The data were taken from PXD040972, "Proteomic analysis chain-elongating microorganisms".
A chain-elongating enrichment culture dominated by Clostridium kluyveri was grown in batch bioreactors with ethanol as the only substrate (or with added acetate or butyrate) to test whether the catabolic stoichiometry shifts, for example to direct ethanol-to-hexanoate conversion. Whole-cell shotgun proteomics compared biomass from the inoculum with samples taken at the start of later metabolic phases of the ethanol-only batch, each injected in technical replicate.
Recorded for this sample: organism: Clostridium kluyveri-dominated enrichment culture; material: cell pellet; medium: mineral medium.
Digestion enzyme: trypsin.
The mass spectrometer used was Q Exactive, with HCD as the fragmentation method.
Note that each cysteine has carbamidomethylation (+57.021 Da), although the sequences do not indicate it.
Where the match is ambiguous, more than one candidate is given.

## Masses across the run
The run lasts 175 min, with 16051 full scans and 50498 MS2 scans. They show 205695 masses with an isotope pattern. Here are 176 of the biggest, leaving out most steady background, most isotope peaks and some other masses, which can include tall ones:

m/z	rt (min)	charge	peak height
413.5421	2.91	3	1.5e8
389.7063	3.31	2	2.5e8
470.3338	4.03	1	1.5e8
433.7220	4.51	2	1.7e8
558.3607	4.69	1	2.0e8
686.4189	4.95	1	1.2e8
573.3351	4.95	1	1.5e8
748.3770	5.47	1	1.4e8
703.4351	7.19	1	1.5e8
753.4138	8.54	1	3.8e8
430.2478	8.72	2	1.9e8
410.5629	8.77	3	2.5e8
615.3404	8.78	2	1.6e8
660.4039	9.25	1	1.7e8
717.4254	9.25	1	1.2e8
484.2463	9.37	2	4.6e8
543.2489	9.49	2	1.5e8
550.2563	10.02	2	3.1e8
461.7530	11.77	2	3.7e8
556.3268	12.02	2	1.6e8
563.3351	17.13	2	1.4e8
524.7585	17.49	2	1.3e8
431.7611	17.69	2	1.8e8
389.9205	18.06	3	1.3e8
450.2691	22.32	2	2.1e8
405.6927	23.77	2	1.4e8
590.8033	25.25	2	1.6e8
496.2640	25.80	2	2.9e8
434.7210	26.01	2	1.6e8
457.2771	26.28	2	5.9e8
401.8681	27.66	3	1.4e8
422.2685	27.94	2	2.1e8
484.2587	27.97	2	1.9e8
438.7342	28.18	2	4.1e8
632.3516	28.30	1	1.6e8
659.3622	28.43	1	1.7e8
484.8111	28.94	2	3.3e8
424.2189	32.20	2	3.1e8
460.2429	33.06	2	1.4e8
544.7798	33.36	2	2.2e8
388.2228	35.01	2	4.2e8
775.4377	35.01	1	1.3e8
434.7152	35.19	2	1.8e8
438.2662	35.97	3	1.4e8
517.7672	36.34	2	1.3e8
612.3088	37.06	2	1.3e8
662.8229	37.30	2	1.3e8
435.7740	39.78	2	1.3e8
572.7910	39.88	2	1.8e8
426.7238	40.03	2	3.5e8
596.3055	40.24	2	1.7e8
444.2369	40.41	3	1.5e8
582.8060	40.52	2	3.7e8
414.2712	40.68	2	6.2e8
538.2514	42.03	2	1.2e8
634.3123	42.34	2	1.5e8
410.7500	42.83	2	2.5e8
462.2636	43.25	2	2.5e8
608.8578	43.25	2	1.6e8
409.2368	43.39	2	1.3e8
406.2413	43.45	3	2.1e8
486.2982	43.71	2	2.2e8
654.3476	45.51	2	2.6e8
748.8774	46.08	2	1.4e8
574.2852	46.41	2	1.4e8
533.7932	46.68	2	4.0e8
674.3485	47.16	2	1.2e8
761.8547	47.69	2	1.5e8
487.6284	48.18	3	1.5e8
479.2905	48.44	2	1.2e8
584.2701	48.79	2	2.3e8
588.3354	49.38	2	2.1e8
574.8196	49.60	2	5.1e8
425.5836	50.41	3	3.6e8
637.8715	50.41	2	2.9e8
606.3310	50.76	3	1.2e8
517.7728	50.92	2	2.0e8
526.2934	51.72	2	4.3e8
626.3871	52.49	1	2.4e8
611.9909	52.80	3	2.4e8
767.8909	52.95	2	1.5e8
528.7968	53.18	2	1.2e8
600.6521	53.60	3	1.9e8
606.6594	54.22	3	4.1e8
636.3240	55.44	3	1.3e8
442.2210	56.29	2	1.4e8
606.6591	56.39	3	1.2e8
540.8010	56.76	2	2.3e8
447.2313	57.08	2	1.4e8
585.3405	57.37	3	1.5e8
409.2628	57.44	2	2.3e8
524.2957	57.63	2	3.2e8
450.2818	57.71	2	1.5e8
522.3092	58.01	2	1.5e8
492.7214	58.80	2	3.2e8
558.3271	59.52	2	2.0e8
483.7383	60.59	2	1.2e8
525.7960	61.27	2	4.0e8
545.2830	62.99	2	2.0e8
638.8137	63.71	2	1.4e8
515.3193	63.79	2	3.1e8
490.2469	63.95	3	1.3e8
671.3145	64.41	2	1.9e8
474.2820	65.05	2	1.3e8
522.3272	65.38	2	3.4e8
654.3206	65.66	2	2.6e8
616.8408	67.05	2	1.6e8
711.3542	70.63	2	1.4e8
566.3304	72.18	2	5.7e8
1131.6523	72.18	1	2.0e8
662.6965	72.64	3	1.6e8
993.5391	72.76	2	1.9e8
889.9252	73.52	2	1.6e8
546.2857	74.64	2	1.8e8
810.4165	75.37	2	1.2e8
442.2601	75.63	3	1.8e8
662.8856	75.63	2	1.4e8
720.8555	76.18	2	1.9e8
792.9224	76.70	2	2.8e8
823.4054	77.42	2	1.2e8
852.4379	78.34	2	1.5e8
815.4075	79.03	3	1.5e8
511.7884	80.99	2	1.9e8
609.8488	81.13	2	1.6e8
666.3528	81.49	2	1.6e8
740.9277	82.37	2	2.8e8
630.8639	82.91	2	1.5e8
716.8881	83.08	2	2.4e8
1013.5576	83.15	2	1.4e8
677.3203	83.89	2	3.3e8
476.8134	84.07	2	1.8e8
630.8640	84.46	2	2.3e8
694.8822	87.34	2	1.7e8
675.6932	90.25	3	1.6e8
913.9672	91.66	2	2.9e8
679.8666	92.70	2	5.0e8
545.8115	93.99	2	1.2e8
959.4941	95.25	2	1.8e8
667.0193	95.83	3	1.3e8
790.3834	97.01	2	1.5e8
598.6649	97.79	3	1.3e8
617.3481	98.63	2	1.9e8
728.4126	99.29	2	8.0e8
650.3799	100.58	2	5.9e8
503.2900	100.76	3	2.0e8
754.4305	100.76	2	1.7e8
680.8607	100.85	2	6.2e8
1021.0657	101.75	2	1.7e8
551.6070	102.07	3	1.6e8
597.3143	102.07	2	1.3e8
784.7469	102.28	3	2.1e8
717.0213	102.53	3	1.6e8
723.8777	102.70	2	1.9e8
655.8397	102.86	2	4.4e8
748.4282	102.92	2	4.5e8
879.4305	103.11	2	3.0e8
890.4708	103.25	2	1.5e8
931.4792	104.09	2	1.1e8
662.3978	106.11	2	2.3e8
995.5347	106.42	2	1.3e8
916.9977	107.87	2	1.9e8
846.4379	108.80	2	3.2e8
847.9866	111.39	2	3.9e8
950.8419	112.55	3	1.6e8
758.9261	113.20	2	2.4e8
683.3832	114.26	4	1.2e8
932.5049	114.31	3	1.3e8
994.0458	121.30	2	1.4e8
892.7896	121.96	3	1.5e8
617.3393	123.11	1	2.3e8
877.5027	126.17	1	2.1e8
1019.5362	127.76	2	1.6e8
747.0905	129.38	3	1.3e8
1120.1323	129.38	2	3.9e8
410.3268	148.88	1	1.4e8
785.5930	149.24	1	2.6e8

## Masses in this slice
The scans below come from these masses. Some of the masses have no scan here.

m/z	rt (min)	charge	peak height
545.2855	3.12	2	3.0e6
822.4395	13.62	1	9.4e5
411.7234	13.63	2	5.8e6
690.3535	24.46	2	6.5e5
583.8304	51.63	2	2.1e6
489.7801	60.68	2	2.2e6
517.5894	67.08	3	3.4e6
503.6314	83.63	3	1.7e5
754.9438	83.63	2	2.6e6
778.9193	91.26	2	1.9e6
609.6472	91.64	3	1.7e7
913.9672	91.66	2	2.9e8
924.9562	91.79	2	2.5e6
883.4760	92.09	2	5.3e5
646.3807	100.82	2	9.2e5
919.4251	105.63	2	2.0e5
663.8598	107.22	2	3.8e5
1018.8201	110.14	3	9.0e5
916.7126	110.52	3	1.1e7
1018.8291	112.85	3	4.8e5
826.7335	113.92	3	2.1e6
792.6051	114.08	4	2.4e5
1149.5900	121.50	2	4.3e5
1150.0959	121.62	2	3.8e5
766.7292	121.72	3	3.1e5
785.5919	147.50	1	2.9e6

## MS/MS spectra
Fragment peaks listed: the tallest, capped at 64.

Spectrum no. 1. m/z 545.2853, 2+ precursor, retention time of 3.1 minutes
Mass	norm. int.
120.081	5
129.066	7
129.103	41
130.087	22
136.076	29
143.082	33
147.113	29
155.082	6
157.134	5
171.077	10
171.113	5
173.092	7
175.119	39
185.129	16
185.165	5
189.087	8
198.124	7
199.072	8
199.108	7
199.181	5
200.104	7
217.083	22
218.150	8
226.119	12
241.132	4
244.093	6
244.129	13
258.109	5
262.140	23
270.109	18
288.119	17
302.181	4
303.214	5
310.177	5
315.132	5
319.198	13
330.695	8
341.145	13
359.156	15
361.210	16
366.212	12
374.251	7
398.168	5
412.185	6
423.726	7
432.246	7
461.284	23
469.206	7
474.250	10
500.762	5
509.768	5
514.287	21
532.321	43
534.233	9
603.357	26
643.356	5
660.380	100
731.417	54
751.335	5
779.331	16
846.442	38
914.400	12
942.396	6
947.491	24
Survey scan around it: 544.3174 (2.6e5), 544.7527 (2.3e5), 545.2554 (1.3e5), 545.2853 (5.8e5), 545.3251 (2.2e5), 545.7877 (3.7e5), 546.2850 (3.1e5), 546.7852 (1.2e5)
Sequences that fit:
- AATDAGAASAKR (prob. 0.99)
Fragment matches:
ion	m/z
y1	175.119
y2	303.214
y3	374.251
y4	461.284
y5	532.321
y6	603.357
y6^2+	302.181
y7	660.380
y7^2+	330.695
y8	731.417
y8^2+	366.212
y9	846.442
y9^2+	423.726
y10	947.491
y10^2+	474.250
y11^2+	509.768
b2	143.082
b3	244.129
b4	359.156
y7-NH3	643.356
y11-H2O^2+	500.762
b3-H2O	226.119
b4-H2O	341.145
b5-H2O	412.185
b6-H2O	469.206
internal AG	129.066
internal AT-H2O	155.082
internal AT	173.092
internal TD-CO	189.087
internal TD-H2O	199.072
internal AGA	200.104
internal TD	217.083
internal DAG	244.093
internal ATD-H2O	270.109
internal ATD	288.119
internal DAGA	315.132

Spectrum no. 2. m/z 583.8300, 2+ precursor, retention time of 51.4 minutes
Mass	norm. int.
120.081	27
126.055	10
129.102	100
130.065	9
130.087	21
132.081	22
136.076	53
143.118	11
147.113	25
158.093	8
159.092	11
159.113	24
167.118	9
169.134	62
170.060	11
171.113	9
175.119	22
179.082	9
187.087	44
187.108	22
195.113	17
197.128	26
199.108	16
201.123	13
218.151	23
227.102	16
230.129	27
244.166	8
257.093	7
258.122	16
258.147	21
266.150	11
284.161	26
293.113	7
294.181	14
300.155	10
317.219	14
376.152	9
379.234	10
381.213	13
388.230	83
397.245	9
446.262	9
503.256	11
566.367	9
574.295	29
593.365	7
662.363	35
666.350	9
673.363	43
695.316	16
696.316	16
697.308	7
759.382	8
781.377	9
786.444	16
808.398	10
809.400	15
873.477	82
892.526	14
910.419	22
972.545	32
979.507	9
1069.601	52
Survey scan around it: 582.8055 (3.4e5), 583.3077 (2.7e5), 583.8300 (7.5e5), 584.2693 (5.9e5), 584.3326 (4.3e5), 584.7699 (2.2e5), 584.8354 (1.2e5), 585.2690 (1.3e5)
Sequences that fit:
- PPVSIVADGVGR (prob. 0.99)
Fragment matches:
ion	m/z
y1	175.119
y4	388.230
y5	503.256
y6	574.295
y7	673.363
y8	786.444
y9	873.477
y10	972.545
y11	1069.601
b2	195.113
b3	294.181
b4	381.213
b6	593.365
y1-NH3	158.093
a2	167.118
internal PVS-H2O	266.150
internal PVS	284.161
internal PVSI	397.245

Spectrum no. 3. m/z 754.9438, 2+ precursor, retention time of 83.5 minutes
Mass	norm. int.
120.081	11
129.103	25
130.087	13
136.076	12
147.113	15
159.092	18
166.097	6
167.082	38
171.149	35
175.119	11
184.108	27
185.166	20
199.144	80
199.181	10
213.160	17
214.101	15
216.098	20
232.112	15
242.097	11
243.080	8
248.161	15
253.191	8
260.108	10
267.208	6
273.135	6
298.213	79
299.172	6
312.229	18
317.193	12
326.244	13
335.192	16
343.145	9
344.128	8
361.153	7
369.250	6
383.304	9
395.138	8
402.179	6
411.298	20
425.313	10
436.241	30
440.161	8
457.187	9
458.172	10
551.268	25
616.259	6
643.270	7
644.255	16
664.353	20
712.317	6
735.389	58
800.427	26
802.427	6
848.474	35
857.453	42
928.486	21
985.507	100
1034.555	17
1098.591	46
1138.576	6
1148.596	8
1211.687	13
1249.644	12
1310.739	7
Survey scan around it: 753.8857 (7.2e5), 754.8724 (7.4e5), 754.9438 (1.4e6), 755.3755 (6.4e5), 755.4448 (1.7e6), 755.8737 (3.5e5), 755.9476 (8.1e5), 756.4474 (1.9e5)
Sequences that fit:
- VVVILGAGPSGLEAAR (prob. 0.99)
Fragment matches:
ion	m/z
y1	175.119
y3	317.193
y8	800.427
y9	857.453
y10	928.486
y11	985.507
y12	1098.591
y13	1211.687
y14	1310.739
b2	199.144
b3	298.213
b4	411.298
a2	171.149
a4	383.304
internal VI-CO	185.166
internal VI	213.160
internal LGAG	299.172
internal VVI	312.229
internal VIL	326.244
internal VVIL	425.313

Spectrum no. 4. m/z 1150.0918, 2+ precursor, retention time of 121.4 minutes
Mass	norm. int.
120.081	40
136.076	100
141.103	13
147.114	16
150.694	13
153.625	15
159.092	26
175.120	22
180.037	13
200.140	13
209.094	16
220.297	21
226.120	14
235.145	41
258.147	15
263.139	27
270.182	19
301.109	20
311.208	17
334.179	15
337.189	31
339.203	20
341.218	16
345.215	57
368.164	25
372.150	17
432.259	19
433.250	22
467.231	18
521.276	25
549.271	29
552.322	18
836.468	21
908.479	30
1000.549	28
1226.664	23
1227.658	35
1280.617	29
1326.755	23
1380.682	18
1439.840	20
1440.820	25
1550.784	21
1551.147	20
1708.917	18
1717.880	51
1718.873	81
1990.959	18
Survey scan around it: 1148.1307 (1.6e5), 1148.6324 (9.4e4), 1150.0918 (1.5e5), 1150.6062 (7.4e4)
Sequences that fit:
- YVIGFPAGLVEN(deam)ESLFESAVR isolated at M+1 (prob. 0.45)
- YVIGFPAGLVENESLFESAVR isolated at M+2 (prob. 0.40)
The extra dalton could be deamidation or an isotope peak.
Fragment matches (first sequence):
ion	m/z
y1	175.120
y4	432.259
y8	908.479
y12	1380.682
y14	1550.784
y16	1718.873
b2	263.139
b4	433.250
a2	235.145
internal PAG	226.120
internal SAV	258.147
internal VIG	270.182
internal PAGL	339.203
internal AGLV	341.218
imm. F	120.081
imm. Y	136.076

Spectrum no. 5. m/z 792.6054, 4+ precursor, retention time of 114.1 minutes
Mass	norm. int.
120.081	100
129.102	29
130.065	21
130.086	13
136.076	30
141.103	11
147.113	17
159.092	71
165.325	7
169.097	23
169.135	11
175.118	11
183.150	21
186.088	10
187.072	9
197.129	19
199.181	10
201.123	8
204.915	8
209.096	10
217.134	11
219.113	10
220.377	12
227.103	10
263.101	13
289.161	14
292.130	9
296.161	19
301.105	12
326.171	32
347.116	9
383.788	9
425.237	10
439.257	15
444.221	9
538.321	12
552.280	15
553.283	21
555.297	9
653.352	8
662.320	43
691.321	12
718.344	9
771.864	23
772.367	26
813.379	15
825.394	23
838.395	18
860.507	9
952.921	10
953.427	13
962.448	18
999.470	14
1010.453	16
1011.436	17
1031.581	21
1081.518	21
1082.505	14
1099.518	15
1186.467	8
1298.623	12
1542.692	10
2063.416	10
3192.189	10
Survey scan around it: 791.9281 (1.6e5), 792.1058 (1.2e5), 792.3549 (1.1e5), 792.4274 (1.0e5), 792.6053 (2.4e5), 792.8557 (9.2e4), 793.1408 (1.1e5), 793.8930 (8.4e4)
Sequences that fit:
- VPEVIDCWFDSGSMPFAQHHYPFENR isolated at M+2 (prob. 0.99)
Fragment matches:
ion	m/z
y1	175.118
y2	289.161
y5	662.320
y6	825.394
y7	962.448
y8	1099.518
y10	1298.623
y12^2+	771.864
y16^2+	952.921
y17^2+	1010.453
b2	197.129
b3	326.171
b4	425.237
b5	538.321
b6	653.352
b7	813.379
b8	999.470
a2	169.135
internal FA	219.113
internal PE	227.103
internal FD	263.101
internal CW	347.116
internal PEVI	439.257
internal PFAQ	444.221
internal PFAQHH	718.344
imm. F	120.081
imm. Y	136.076
imm. W	159.092
y12^2+ iso1	772.367
y16^2+ iso1	953.427

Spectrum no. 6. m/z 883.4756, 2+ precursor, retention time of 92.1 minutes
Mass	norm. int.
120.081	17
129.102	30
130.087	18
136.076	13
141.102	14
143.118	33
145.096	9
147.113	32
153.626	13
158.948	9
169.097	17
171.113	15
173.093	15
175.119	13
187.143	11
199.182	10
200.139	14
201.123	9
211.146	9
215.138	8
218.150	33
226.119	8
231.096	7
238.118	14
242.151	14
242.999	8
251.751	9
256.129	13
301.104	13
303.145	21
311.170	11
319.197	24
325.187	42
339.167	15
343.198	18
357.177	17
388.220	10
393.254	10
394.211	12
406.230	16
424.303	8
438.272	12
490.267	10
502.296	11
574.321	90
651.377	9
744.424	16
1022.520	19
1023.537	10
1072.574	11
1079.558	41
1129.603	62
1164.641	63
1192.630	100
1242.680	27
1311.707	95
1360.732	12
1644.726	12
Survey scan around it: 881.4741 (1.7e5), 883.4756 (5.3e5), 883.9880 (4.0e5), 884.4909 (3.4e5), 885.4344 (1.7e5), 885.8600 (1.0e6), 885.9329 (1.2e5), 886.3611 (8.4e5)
Sequences that fit:
- YREIAEFLGLPASTAK (prob. 0.90)
Fragment matches:
ion	m/z
y1	147.113
y2	218.150
y3	319.197
y4	406.230
y6	574.321
y8	744.424
b8	1022.520
b9	1079.558
b10	1192.630
b12	1360.732
y1-H2O	129.102
y1-NH3	130.087
y2-H2O	200.139
y2-NH3	201.123
y4-H2O	388.220
b2-NH3	303.145
a10	1164.641
internal PAS-H2O	238.118
internal PAS	256.129
internal PAST	357.177
imm. F	120.081
imm. Y	136.076

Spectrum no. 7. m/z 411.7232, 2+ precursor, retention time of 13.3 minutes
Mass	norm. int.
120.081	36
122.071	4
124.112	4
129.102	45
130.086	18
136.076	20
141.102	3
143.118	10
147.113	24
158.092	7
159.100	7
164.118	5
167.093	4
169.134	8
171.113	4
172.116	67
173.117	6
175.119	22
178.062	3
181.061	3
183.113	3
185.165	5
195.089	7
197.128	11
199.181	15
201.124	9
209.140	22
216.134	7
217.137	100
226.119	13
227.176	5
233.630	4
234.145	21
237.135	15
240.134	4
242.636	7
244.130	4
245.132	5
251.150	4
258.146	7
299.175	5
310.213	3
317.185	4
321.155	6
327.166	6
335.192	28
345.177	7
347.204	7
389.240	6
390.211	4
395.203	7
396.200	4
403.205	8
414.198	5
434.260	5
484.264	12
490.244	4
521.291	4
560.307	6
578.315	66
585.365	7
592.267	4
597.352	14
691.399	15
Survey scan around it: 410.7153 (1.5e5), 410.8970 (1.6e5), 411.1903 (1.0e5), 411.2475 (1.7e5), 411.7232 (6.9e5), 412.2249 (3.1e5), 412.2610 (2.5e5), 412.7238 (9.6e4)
Sequences that fit:
- MIGSVTSK (prob. 0.99)
Fragment matches:
ion	m/z
y1	147.113
y2	234.145
y3	335.192
y4	434.260
y5	521.291
y6	578.315
y7	691.399
b2	245.132
y1-H2O	129.102
y1-NH3	130.086
y2-H2O	216.134
y3-H2O	317.185
y6-H2O	560.307
a2	217.137
internal GSV-H2O	226.119
internal IGS-H2O	240.134
internal GSV	244.130
internal IGS	258.146
internal GSVT	345.177

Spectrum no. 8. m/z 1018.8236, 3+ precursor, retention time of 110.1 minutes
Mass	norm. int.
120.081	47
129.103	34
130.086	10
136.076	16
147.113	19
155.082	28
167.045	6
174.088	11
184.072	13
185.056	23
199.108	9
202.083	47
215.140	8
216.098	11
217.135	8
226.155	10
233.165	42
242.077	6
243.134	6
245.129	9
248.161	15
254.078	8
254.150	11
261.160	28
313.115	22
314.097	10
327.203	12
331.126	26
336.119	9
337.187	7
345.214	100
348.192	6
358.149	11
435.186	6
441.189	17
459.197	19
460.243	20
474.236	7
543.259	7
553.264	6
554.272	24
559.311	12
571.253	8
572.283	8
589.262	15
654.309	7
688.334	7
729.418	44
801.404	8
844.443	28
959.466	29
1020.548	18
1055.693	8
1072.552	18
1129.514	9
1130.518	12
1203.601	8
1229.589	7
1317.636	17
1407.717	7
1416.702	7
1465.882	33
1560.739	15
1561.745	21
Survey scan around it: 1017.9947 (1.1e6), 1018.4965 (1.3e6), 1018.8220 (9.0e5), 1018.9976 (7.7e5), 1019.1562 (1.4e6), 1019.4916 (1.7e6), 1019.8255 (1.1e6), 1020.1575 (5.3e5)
Sequences that fit:
- NSEPGVGYDVLTDKYVNMIDN(deam)GIVDPTK (prob. 0.99)
Fragment matches:
ion	m/z
y1	147.113
y2	248.161
y3	345.214
y4	460.243
y5	559.311
y7	729.418
y8	844.443
y9	959.466
y10	1072.552
y11	1203.601
y12	1317.636
y13	1416.702
b2	202.083
b3	331.126
y1-H2O	129.103
y1-NH3	130.086
y3-H2O	327.203
y14-H2O	1561.745
b2-H2O	184.072
b2-NH3	185.056
b3-H2O	313.115
b3-NH3	314.097
a2	174.088
internal PG	155.082
internal PT	199.108
internal LT	215.140
internal PGV	254.150
internal GYD	336.119
internal VGYD	435.186
internal PGVGY	474.236
internal PGVGYD	589.262
imm. Y	136.076

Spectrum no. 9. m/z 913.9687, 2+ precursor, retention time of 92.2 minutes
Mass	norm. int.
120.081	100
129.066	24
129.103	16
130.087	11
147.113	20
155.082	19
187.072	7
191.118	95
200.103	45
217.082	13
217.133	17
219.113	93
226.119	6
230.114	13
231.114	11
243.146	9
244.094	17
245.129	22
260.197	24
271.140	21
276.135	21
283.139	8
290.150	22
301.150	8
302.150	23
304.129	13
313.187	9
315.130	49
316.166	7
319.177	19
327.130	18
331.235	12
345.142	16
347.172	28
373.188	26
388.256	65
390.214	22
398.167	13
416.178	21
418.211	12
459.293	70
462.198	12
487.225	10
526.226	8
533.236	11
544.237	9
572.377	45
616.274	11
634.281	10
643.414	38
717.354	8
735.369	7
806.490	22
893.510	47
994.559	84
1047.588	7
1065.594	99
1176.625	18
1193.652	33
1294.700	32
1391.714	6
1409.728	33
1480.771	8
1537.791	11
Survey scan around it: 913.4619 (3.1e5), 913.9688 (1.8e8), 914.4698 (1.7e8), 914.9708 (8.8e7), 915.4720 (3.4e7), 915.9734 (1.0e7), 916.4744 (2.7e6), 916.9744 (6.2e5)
Sequences that fit:
- AFAGADTQATSYALAGALK (prob. 0.99)
Fragment matches:
ion	m/z
y1	147.113
y2	260.197
y3	331.235
y4	388.256
y5	459.293
y6	572.377
y7	643.414
y9	893.510
y10	994.559
y11	1065.594
y12	1193.652
y13	1294.700
y14	1409.728
y15	1480.771
y16	1537.791
b2	219.113
b3	290.150
b4	347.172
b5	418.211
b6	533.236
b7	634.281
y1-H2O	129.103
y1-NH3	130.087
y11-H2O	1047.588
y12-NH3	1176.625
y14-H2O	1391.714
b7-H2O	616.274
a2	191.118
a4	319.177
a5	390.214
internal AG	129.066
internal AD	187.072
internal QA	200.103
internal DT	217.082
internal TQ	230.114
internal GAD	244.094
internal FAG	276.135
internal TQA-H2O	283.139
internal TQA	301.150
internal ALAG	313.187
internal AGAD	315.130
internal DTQ-H2O	327.130
internal DTQ	345.142
internal ADTQ	416.178
imm. F	120.081

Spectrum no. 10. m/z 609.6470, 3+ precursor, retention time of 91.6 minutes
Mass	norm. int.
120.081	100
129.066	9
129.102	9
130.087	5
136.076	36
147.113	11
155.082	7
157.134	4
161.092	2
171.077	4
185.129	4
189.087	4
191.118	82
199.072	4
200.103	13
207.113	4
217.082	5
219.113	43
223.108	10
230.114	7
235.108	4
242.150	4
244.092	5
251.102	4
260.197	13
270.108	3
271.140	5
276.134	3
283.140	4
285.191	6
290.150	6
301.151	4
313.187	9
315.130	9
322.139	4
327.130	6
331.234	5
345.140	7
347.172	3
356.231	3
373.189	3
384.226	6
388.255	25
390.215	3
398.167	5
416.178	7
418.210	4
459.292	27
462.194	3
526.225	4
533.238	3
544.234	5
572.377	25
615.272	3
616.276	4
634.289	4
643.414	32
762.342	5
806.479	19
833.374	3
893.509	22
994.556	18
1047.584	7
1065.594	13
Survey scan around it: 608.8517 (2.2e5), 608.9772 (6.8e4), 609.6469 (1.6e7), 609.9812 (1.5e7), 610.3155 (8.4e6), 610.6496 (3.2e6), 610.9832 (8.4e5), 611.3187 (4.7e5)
Same neutral mass as scan 9, at another charge. Recurring here: scan 9's y3, y4, y5, y6, y7, y9, y10 and y11.
Sequences that fit:
- AFAGADTQATSYALAGALK (prob. 0.99)
Fragment matches:
ion	m/z
y1	147.113
y2	260.197
y3	331.234
y4	388.255
y5	459.292
y6	572.377
y7	643.414
y8	806.479
y9	893.509
y10	994.556
y11	1065.594
b2	219.113
b3	290.150
b4	347.172
b5	418.210
b6	533.238
b7	634.289
b8	762.342
b9	833.374
y1-H2O	129.102
y1-NH3	130.087
y11-H2O	1047.584
b7-H2O	616.276
a2	191.118
a5	390.215
internal AG	129.066
internal AL-CO	157.134
internal TS-CO	161.092
internal TS-H2O	171.077
internal AL	185.129
internal TS	189.087
internal DT-H2O	199.072
internal QA	200.103
internal YA-CO	207.113
internal DT	217.082
internal SY-CO	223.108
internal TQ	230.114
internal YA	235.108
internal LAG	242.150
internal GAD	244.092
internal SY	251.102
internal FAG	276.134
internal TQA-H2O	283.140
internal TQA	301.151
internal ALAG	313.187
internal AGAD	315.130
internal SYA	322.139
internal DTQ-H2O	327.130
internal DTQ	345.140
internal ADTQ	416.178
imm. F	120.081
imm. Y	136.076

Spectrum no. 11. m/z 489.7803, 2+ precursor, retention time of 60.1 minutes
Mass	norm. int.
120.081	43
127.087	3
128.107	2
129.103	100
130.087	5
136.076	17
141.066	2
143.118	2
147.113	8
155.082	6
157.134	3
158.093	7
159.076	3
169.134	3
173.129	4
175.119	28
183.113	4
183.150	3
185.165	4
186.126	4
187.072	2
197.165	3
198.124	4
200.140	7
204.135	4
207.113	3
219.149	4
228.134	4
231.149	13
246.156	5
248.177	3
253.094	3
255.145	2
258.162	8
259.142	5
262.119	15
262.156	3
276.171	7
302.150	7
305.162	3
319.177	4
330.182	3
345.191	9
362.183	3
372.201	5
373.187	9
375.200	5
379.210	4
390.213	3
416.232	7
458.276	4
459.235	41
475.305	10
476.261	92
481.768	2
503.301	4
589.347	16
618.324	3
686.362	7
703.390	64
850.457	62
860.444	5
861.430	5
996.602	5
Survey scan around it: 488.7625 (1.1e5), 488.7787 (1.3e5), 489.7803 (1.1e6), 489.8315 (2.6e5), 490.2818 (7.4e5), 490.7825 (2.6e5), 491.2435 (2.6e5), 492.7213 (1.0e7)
Sequences that fit:
- KFNIPGFR (prob. 0.99)
Fragment matches:
ion	m/z
y1	175.119
y3	379.210
y4	476.261
y5	589.347
y6	703.390
y7	850.457
b2	276.171
b3	390.213
b4	503.301
y1-NH3	158.093
y2-NH3	305.162
y3-NH3	362.183
y4-NH3	459.235
y6-NH3	686.362
b2-H2O	258.162
b2-NH3	259.142
b3-H2O	372.201
b3-NH3	373.187
a2	248.177
a4	475.305
internal PG-CO	127.087
internal PG	155.082
internal NI-CO	200.140
internal NI	228.134
internal FN	262.119
internal PGF	302.150
imm. F	120.081

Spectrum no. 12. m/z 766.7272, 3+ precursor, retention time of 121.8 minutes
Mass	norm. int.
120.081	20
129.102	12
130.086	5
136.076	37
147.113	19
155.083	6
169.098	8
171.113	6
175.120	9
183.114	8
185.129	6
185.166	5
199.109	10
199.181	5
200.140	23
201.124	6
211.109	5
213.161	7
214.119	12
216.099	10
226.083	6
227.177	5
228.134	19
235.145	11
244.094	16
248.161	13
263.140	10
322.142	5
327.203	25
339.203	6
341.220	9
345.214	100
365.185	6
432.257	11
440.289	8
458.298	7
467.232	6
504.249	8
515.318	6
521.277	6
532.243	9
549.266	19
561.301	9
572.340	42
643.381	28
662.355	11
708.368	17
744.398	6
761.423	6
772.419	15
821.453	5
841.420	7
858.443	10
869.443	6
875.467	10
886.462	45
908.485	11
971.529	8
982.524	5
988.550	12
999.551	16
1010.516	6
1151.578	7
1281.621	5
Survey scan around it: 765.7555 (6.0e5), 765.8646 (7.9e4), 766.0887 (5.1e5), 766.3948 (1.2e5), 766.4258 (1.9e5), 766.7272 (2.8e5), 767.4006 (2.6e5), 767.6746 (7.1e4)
Sequences that fit:
- YVIGFPAGLVEN(deam)ESLFESAVR (prob. 0.50)
- YVIGFPAGLVENESLFESAVR isolated at M+1 (prob. 0.40)
The extra dalton could be deamidation or an isotope peak.
Fragment matches (first sequence):
ion	m/z
y1	175.120
y4	432.257
y5	561.301
y6	708.368
y7	821.453
y8	908.485
b2	263.140
a2	235.145
imm. F	120.081
imm. Y	136.076

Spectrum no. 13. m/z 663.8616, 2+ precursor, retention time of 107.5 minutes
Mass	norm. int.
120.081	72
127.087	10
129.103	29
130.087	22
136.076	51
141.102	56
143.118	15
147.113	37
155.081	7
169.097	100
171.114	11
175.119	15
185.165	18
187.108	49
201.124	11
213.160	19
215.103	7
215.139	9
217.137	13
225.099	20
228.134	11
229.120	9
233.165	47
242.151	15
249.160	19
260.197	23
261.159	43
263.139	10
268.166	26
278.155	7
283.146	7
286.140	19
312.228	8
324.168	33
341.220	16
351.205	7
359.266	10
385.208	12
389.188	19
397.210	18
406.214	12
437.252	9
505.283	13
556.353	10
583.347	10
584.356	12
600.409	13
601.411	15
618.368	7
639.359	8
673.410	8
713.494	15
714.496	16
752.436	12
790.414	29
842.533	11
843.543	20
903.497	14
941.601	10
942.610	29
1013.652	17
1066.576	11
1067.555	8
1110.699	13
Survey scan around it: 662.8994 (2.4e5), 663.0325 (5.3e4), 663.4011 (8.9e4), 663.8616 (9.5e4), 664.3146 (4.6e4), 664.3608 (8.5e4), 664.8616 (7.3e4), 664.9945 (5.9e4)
Sequences that fit:
- IFYIGDIVQMK (prob. 0.99)
Fragment matches:
ion	m/z
y1	147.113
y2	278.155
y3	406.214
y4	505.283
y5	618.368
y7	790.414
y8	903.497
y9	1066.576
b2	261.159
y1-H2O	129.103
y1-NH3	130.087
y3-NH3	389.188
a2	233.165
internal IGD	286.140
internal IVQ	341.220
internal GDIV	385.208
imm. F	120.081
imm. Y	136.076

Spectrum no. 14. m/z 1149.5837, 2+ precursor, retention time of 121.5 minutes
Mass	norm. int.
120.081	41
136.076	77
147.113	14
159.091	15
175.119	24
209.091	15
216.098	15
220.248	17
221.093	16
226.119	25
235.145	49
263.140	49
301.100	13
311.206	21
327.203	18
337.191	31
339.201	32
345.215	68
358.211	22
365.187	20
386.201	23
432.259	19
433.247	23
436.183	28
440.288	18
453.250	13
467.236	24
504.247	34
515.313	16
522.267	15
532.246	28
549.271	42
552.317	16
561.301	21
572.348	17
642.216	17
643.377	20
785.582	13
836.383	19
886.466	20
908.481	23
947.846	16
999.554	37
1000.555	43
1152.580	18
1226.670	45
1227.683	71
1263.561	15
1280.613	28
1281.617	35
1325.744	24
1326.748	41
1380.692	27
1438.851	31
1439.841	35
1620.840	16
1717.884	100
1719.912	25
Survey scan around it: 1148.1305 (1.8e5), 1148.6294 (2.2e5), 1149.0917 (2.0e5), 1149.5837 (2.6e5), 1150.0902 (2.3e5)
Sequences that fit:
- YVIGFPAGLVENESLFESAVR isolated at M+1 (prob. 0.70)
- YVIGFPAGLVEN(deam)ESLFESAVR (prob. 0.20)
The extra dalton could be deamidation or an isotope peak.
Fragment matches (first sequence):
ion	m/z
y1	175.119
y4	432.259
y5	561.301
y8	908.481
y11	1280.613
y15	1620.840
y16	1717.884
b2	263.140
b4	433.247
b3-H2O	358.211
a2	235.145
internal PAG	226.119
internal PAGL	339.201
imm. F	120.081
imm. Y	136.076
y11 iso1	1281.617

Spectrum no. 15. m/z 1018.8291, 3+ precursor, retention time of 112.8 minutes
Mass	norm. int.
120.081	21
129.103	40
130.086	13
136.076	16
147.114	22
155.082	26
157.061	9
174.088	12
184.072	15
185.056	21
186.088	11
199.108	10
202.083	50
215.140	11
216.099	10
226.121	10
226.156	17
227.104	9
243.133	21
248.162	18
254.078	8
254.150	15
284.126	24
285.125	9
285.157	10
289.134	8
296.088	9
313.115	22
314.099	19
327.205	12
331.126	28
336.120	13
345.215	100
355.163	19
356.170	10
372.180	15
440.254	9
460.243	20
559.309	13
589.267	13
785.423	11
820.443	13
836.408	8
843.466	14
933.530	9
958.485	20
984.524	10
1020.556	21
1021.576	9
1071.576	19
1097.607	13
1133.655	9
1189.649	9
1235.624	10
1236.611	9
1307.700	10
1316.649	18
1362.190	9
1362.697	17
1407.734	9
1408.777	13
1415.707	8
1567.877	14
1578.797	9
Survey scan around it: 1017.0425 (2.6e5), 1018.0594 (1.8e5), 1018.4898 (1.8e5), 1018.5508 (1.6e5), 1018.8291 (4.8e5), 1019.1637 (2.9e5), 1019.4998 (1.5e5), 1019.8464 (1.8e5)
Sequences that fit:
- NSEPGVGYDVLTDKYVNMIDNGIVDPTK isolated at M+1 (prob. 0.99)
Fragment matches:
ion	m/z
y1	147.114
y2	248.162
y3	345.215
y4	460.243
y5	559.309
y8	843.466
y9	958.485
y10	1071.576
y12	1316.649
y13	1415.707
y14	1578.797
y22^2+	1235.624
y25^2+	1362.190
b2	202.083
b3	331.126
y1-H2O	129.103
y1-NH3	130.086
y3-H2O	327.205
b2-H2O	184.072
b2-NH3	185.056
b3-H2O	313.115
b3-NH3	314.099
a2	174.088
internal PG	155.082
internal PT	199.108
internal LT	215.140
internal EP	227.104
internal PGV	254.150
internal EPG	284.126
internal NGI	285.157
internal GYD	336.120
internal PGVGYD	589.267
imm. Y	136.076
y25^2+ iso1	1362.697

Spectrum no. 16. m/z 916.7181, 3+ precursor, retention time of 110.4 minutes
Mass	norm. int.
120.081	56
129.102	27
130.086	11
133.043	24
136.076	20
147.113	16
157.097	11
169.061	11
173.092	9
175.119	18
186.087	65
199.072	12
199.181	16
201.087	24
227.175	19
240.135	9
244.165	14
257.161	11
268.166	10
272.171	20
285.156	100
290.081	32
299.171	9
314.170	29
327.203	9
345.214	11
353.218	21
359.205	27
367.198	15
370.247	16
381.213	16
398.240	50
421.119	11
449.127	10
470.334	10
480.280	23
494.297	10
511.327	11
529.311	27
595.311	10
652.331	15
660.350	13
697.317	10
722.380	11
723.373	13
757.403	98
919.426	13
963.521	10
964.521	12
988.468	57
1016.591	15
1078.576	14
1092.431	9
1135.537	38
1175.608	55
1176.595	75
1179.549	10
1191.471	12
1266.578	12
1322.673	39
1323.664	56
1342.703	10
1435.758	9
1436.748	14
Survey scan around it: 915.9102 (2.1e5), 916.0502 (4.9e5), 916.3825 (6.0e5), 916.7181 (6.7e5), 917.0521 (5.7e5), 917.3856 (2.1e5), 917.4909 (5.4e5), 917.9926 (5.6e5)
Sequences that fit:
- EAIICCQCGVCEMFACPMGLSPR isolated at M+2 (prob. 0.98)
Fragment matches:
ion	m/z
y1	175.119
y2	272.171
y3	359.205
y5	529.311
y6	660.350
y7	757.403
y9	988.468
y10	1135.537
y11	1266.578
b2	201.087
b3	314.170
b9	1092.431
a2	173.092
internal CEM	421.119
internal CCQ	449.127
imm. F	120.081
imm. C(cam)	133.043

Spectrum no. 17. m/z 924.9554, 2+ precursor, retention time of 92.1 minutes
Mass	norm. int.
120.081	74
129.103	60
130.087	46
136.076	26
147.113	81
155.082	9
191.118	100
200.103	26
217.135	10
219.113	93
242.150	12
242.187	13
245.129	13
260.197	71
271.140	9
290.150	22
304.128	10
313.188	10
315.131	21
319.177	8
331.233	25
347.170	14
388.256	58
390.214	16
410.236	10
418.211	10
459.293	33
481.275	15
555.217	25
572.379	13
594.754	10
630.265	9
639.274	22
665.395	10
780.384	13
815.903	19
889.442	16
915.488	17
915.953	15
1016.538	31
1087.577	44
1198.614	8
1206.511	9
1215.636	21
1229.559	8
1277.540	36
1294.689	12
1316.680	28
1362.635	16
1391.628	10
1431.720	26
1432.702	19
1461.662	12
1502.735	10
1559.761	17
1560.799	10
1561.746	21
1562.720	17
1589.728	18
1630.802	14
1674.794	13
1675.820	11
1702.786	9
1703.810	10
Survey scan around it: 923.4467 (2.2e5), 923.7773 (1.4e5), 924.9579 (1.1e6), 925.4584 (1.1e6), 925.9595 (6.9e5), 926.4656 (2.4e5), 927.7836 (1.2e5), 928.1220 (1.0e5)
Sequences that fit: no reliable match

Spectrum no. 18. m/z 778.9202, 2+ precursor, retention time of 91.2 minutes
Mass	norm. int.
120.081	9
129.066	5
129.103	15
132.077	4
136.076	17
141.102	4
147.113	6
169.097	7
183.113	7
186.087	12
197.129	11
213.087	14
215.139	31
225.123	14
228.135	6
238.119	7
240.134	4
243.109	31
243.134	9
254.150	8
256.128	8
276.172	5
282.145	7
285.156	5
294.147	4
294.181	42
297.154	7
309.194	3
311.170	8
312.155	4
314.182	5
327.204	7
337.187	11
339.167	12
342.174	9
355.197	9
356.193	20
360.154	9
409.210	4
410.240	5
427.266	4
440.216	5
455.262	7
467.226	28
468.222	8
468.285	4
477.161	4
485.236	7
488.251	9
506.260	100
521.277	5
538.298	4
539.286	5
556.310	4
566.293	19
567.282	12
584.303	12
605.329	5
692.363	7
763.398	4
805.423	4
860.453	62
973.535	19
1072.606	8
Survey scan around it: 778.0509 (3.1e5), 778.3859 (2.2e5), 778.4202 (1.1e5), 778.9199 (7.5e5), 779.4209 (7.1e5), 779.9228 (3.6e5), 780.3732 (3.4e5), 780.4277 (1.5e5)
Sequences that fit:
- ELGGQVIPASVPDFK (prob. 0.99)
Fragment matches:
ion	m/z
y1	147.113
y2	294.181
y3	409.210
y4	506.260
y5	605.329
y6	692.363
y7	763.398
y8	860.453
y9	973.535
y10	1072.606
b2	243.134
b5	485.236
b6	584.303
y1-H2O	129.103
y2-H2O	276.172
y4-H2O	488.251
b2-H2O	225.123
b3-H2O	282.145
b4-H2O	339.167
b5-H2O	467.226
b6-H2O	566.293
b6-NH3	567.282
a2	215.139
a6	556.310
internal PA-CO	141.102
internal PA	169.097
internal GQ	186.087
internal VP	197.129
internal PD	213.087
internal QV	228.135
internal PAS-H2O	238.119
internal GGQ	243.109
internal PAS	256.128
internal GQV	285.156
internal VPD	312.155
internal PASV	355.197
internal LGGQ	356.193
internal PDF	360.154
imm. F	120.081

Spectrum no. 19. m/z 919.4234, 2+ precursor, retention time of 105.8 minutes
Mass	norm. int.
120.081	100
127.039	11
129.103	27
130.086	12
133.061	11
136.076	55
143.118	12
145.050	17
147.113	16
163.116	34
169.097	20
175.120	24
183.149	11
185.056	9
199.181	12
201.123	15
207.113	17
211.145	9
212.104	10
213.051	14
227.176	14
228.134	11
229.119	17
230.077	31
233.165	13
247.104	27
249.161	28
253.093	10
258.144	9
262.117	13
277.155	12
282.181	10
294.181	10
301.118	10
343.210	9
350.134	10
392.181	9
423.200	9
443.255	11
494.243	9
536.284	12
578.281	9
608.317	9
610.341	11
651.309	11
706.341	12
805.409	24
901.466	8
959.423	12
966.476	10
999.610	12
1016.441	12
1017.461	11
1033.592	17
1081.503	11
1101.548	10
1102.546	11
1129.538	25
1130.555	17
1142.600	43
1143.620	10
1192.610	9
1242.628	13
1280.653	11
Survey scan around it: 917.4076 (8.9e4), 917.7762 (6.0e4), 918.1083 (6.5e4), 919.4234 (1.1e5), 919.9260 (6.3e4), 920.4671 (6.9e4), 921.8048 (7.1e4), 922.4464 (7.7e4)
Sequences that fit:
- IYDAMLHDGLIDSFNN (prob. 0.99)
Fragment matches:
ion	m/z
y1	133.061
y2	247.104
b2	277.155
b3	392.181
b8	959.423
b9	1016.441
b10	1129.538
b11	1242.628
y2-NH3	230.077
a2	249.161
internal YDA	350.134
internal LHDG	423.200
imm. F	120.081
imm. Y	136.076

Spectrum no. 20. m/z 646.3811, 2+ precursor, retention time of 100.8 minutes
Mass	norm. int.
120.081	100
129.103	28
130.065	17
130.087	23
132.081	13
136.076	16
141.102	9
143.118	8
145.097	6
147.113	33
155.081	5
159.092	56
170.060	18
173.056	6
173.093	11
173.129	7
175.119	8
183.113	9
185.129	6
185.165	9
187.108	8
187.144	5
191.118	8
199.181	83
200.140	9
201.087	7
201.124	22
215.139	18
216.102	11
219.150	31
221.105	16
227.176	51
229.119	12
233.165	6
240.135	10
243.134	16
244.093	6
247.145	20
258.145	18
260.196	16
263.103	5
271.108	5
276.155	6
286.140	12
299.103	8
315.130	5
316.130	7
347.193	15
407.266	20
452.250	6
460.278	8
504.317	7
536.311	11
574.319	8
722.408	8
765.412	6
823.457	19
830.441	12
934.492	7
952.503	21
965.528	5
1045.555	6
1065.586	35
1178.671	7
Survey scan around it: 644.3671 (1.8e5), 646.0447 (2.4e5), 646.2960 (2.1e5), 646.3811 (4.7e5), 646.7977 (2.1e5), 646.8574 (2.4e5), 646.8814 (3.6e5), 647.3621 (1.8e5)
Sequences that fit:
- ILLETSVEFLK (prob. 0.99)
Fragment matches:
ion	m/z
y1	147.113
y2	260.196
y3	407.266
y4	536.311
y6	722.408
y7	823.457
y8	952.503
y9	1065.586
y10	1178.671
b2	227.176
y1-H2O	129.103
y1-NH3	130.087
y8-H2O	934.492
a2	199.181
internal SV	187.108
internal VE-CO	201.124
internal LE-CO	215.139
internal VE	229.119
internal LE	243.134
imm. F	120.081

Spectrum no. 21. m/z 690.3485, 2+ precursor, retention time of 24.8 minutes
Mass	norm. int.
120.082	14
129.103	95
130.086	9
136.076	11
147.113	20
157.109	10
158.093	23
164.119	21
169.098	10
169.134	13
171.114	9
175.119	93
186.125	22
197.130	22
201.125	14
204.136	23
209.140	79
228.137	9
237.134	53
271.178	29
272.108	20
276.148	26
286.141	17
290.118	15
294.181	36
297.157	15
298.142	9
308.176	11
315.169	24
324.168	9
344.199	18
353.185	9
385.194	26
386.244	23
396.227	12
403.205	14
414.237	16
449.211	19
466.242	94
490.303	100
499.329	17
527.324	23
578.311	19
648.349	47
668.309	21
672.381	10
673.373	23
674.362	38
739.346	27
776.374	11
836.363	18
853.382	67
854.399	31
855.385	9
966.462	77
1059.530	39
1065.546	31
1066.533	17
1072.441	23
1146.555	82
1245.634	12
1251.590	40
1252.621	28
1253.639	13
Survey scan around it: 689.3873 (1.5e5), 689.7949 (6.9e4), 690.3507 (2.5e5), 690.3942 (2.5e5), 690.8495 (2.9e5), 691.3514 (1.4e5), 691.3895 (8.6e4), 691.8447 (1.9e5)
Sequences that fit:
- KGEVINASDGYAR (prob. 0.99)
Fragment matches:
ion	m/z
y1	175.119
y4	466.242
y6	668.309
y7	739.346
y8	853.382
y9	966.462
y10	1065.546
y12	1251.590
b2	186.125
b3	315.169
b4	414.237
b5	527.324
y1-H2O	157.109
y1-NH3	158.093
y4-NH3	449.211
y8-NH3	836.363
b2-NH3	169.098
b3-H2O	297.157
b3-NH3	298.142
b4-H2O	396.227
a4	386.244
a5	499.329
internal GEV	286.141
imm. Y	136.076

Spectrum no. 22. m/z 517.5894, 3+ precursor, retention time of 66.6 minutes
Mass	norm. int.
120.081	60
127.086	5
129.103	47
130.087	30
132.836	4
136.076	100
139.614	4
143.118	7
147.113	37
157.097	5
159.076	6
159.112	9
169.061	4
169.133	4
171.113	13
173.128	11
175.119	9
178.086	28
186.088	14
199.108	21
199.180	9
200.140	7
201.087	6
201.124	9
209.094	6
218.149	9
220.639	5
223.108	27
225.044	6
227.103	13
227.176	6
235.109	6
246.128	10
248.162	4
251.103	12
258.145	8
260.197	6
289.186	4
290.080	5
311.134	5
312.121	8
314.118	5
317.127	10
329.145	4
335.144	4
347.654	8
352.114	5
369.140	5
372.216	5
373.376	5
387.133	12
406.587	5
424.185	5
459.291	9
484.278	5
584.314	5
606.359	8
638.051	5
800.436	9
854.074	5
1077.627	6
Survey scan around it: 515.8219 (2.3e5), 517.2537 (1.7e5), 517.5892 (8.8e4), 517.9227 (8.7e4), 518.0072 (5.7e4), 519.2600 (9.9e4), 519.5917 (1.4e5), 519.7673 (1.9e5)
Sequences that fit:
- YSPECIGHFGLAAK isolated at M+1 (prob. 0.99)
Fragment matches:
ion	m/z
y1	147.113
y2	218.149
y3	289.186
y5	459.291
y6	606.359
y7^2+	372.216
y8	800.436
b2	251.103
y1-H2O	129.103
y1-NH3	130.087
y2-H2O	200.140
y2-NH3	201.124
a2	223.108
internal IG-CO	143.118
internal IG	171.113
internal PE-CO	199.108
internal PE	227.103
internal EC	290.080
internal PEC	387.133
imm. F	120.081
imm. Y	136.076

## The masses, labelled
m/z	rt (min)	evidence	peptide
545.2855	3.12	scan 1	AATDAGAASAKR
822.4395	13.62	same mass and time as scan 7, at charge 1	MIGSVTSK
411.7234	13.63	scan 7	MIGSVTSK
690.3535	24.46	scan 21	KGEVINASDGYAR
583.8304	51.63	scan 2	PPVSIVADGVGR
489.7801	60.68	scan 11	KFNIPGFR
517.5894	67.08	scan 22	YSPECIGHFGLAAK isolated at M+1
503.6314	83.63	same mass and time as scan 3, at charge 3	VVVILGAGPSGLEAAR
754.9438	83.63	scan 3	VVVILGAGPSGLEAAR
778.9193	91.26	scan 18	ELGGQVIPASVPDFK
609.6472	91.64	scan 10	AFAGADTQATSYALAGALK
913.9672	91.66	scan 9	AFAGADTQATSYALAGALK
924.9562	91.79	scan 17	unlabelled
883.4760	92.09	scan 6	YREIAEFLGLPASTAK
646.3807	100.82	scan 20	ILLETSVEFLK
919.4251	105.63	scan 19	IYDAMLHDGLIDSFNN
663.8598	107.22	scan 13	IFYIGDIVQMK
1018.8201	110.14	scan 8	NSEPGVGYDVLTDKYVNMIDN(deam)GIVDPTK
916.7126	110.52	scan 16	EAIICCQCGVCEMFACPMGLSPR isolated at M+2
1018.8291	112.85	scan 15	NSEPGVGYDVLTDKYVNMIDNGIVDPTK isolated at M+1
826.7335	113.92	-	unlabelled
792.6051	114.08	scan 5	VPEVIDCWFDSGSMPFAQHHYPFENR isolated at M+2
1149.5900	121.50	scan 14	YVIGFPAGLVENESLFESAVR isolated at M+1 (uncertain)
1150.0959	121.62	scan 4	YVIGFPAGLVEN(deam)ESLFESAVR isolated at M+1 (uncertain)
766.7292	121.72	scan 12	YVIGFPAGLVEN(deam)ESLFESAVR (uncertain)
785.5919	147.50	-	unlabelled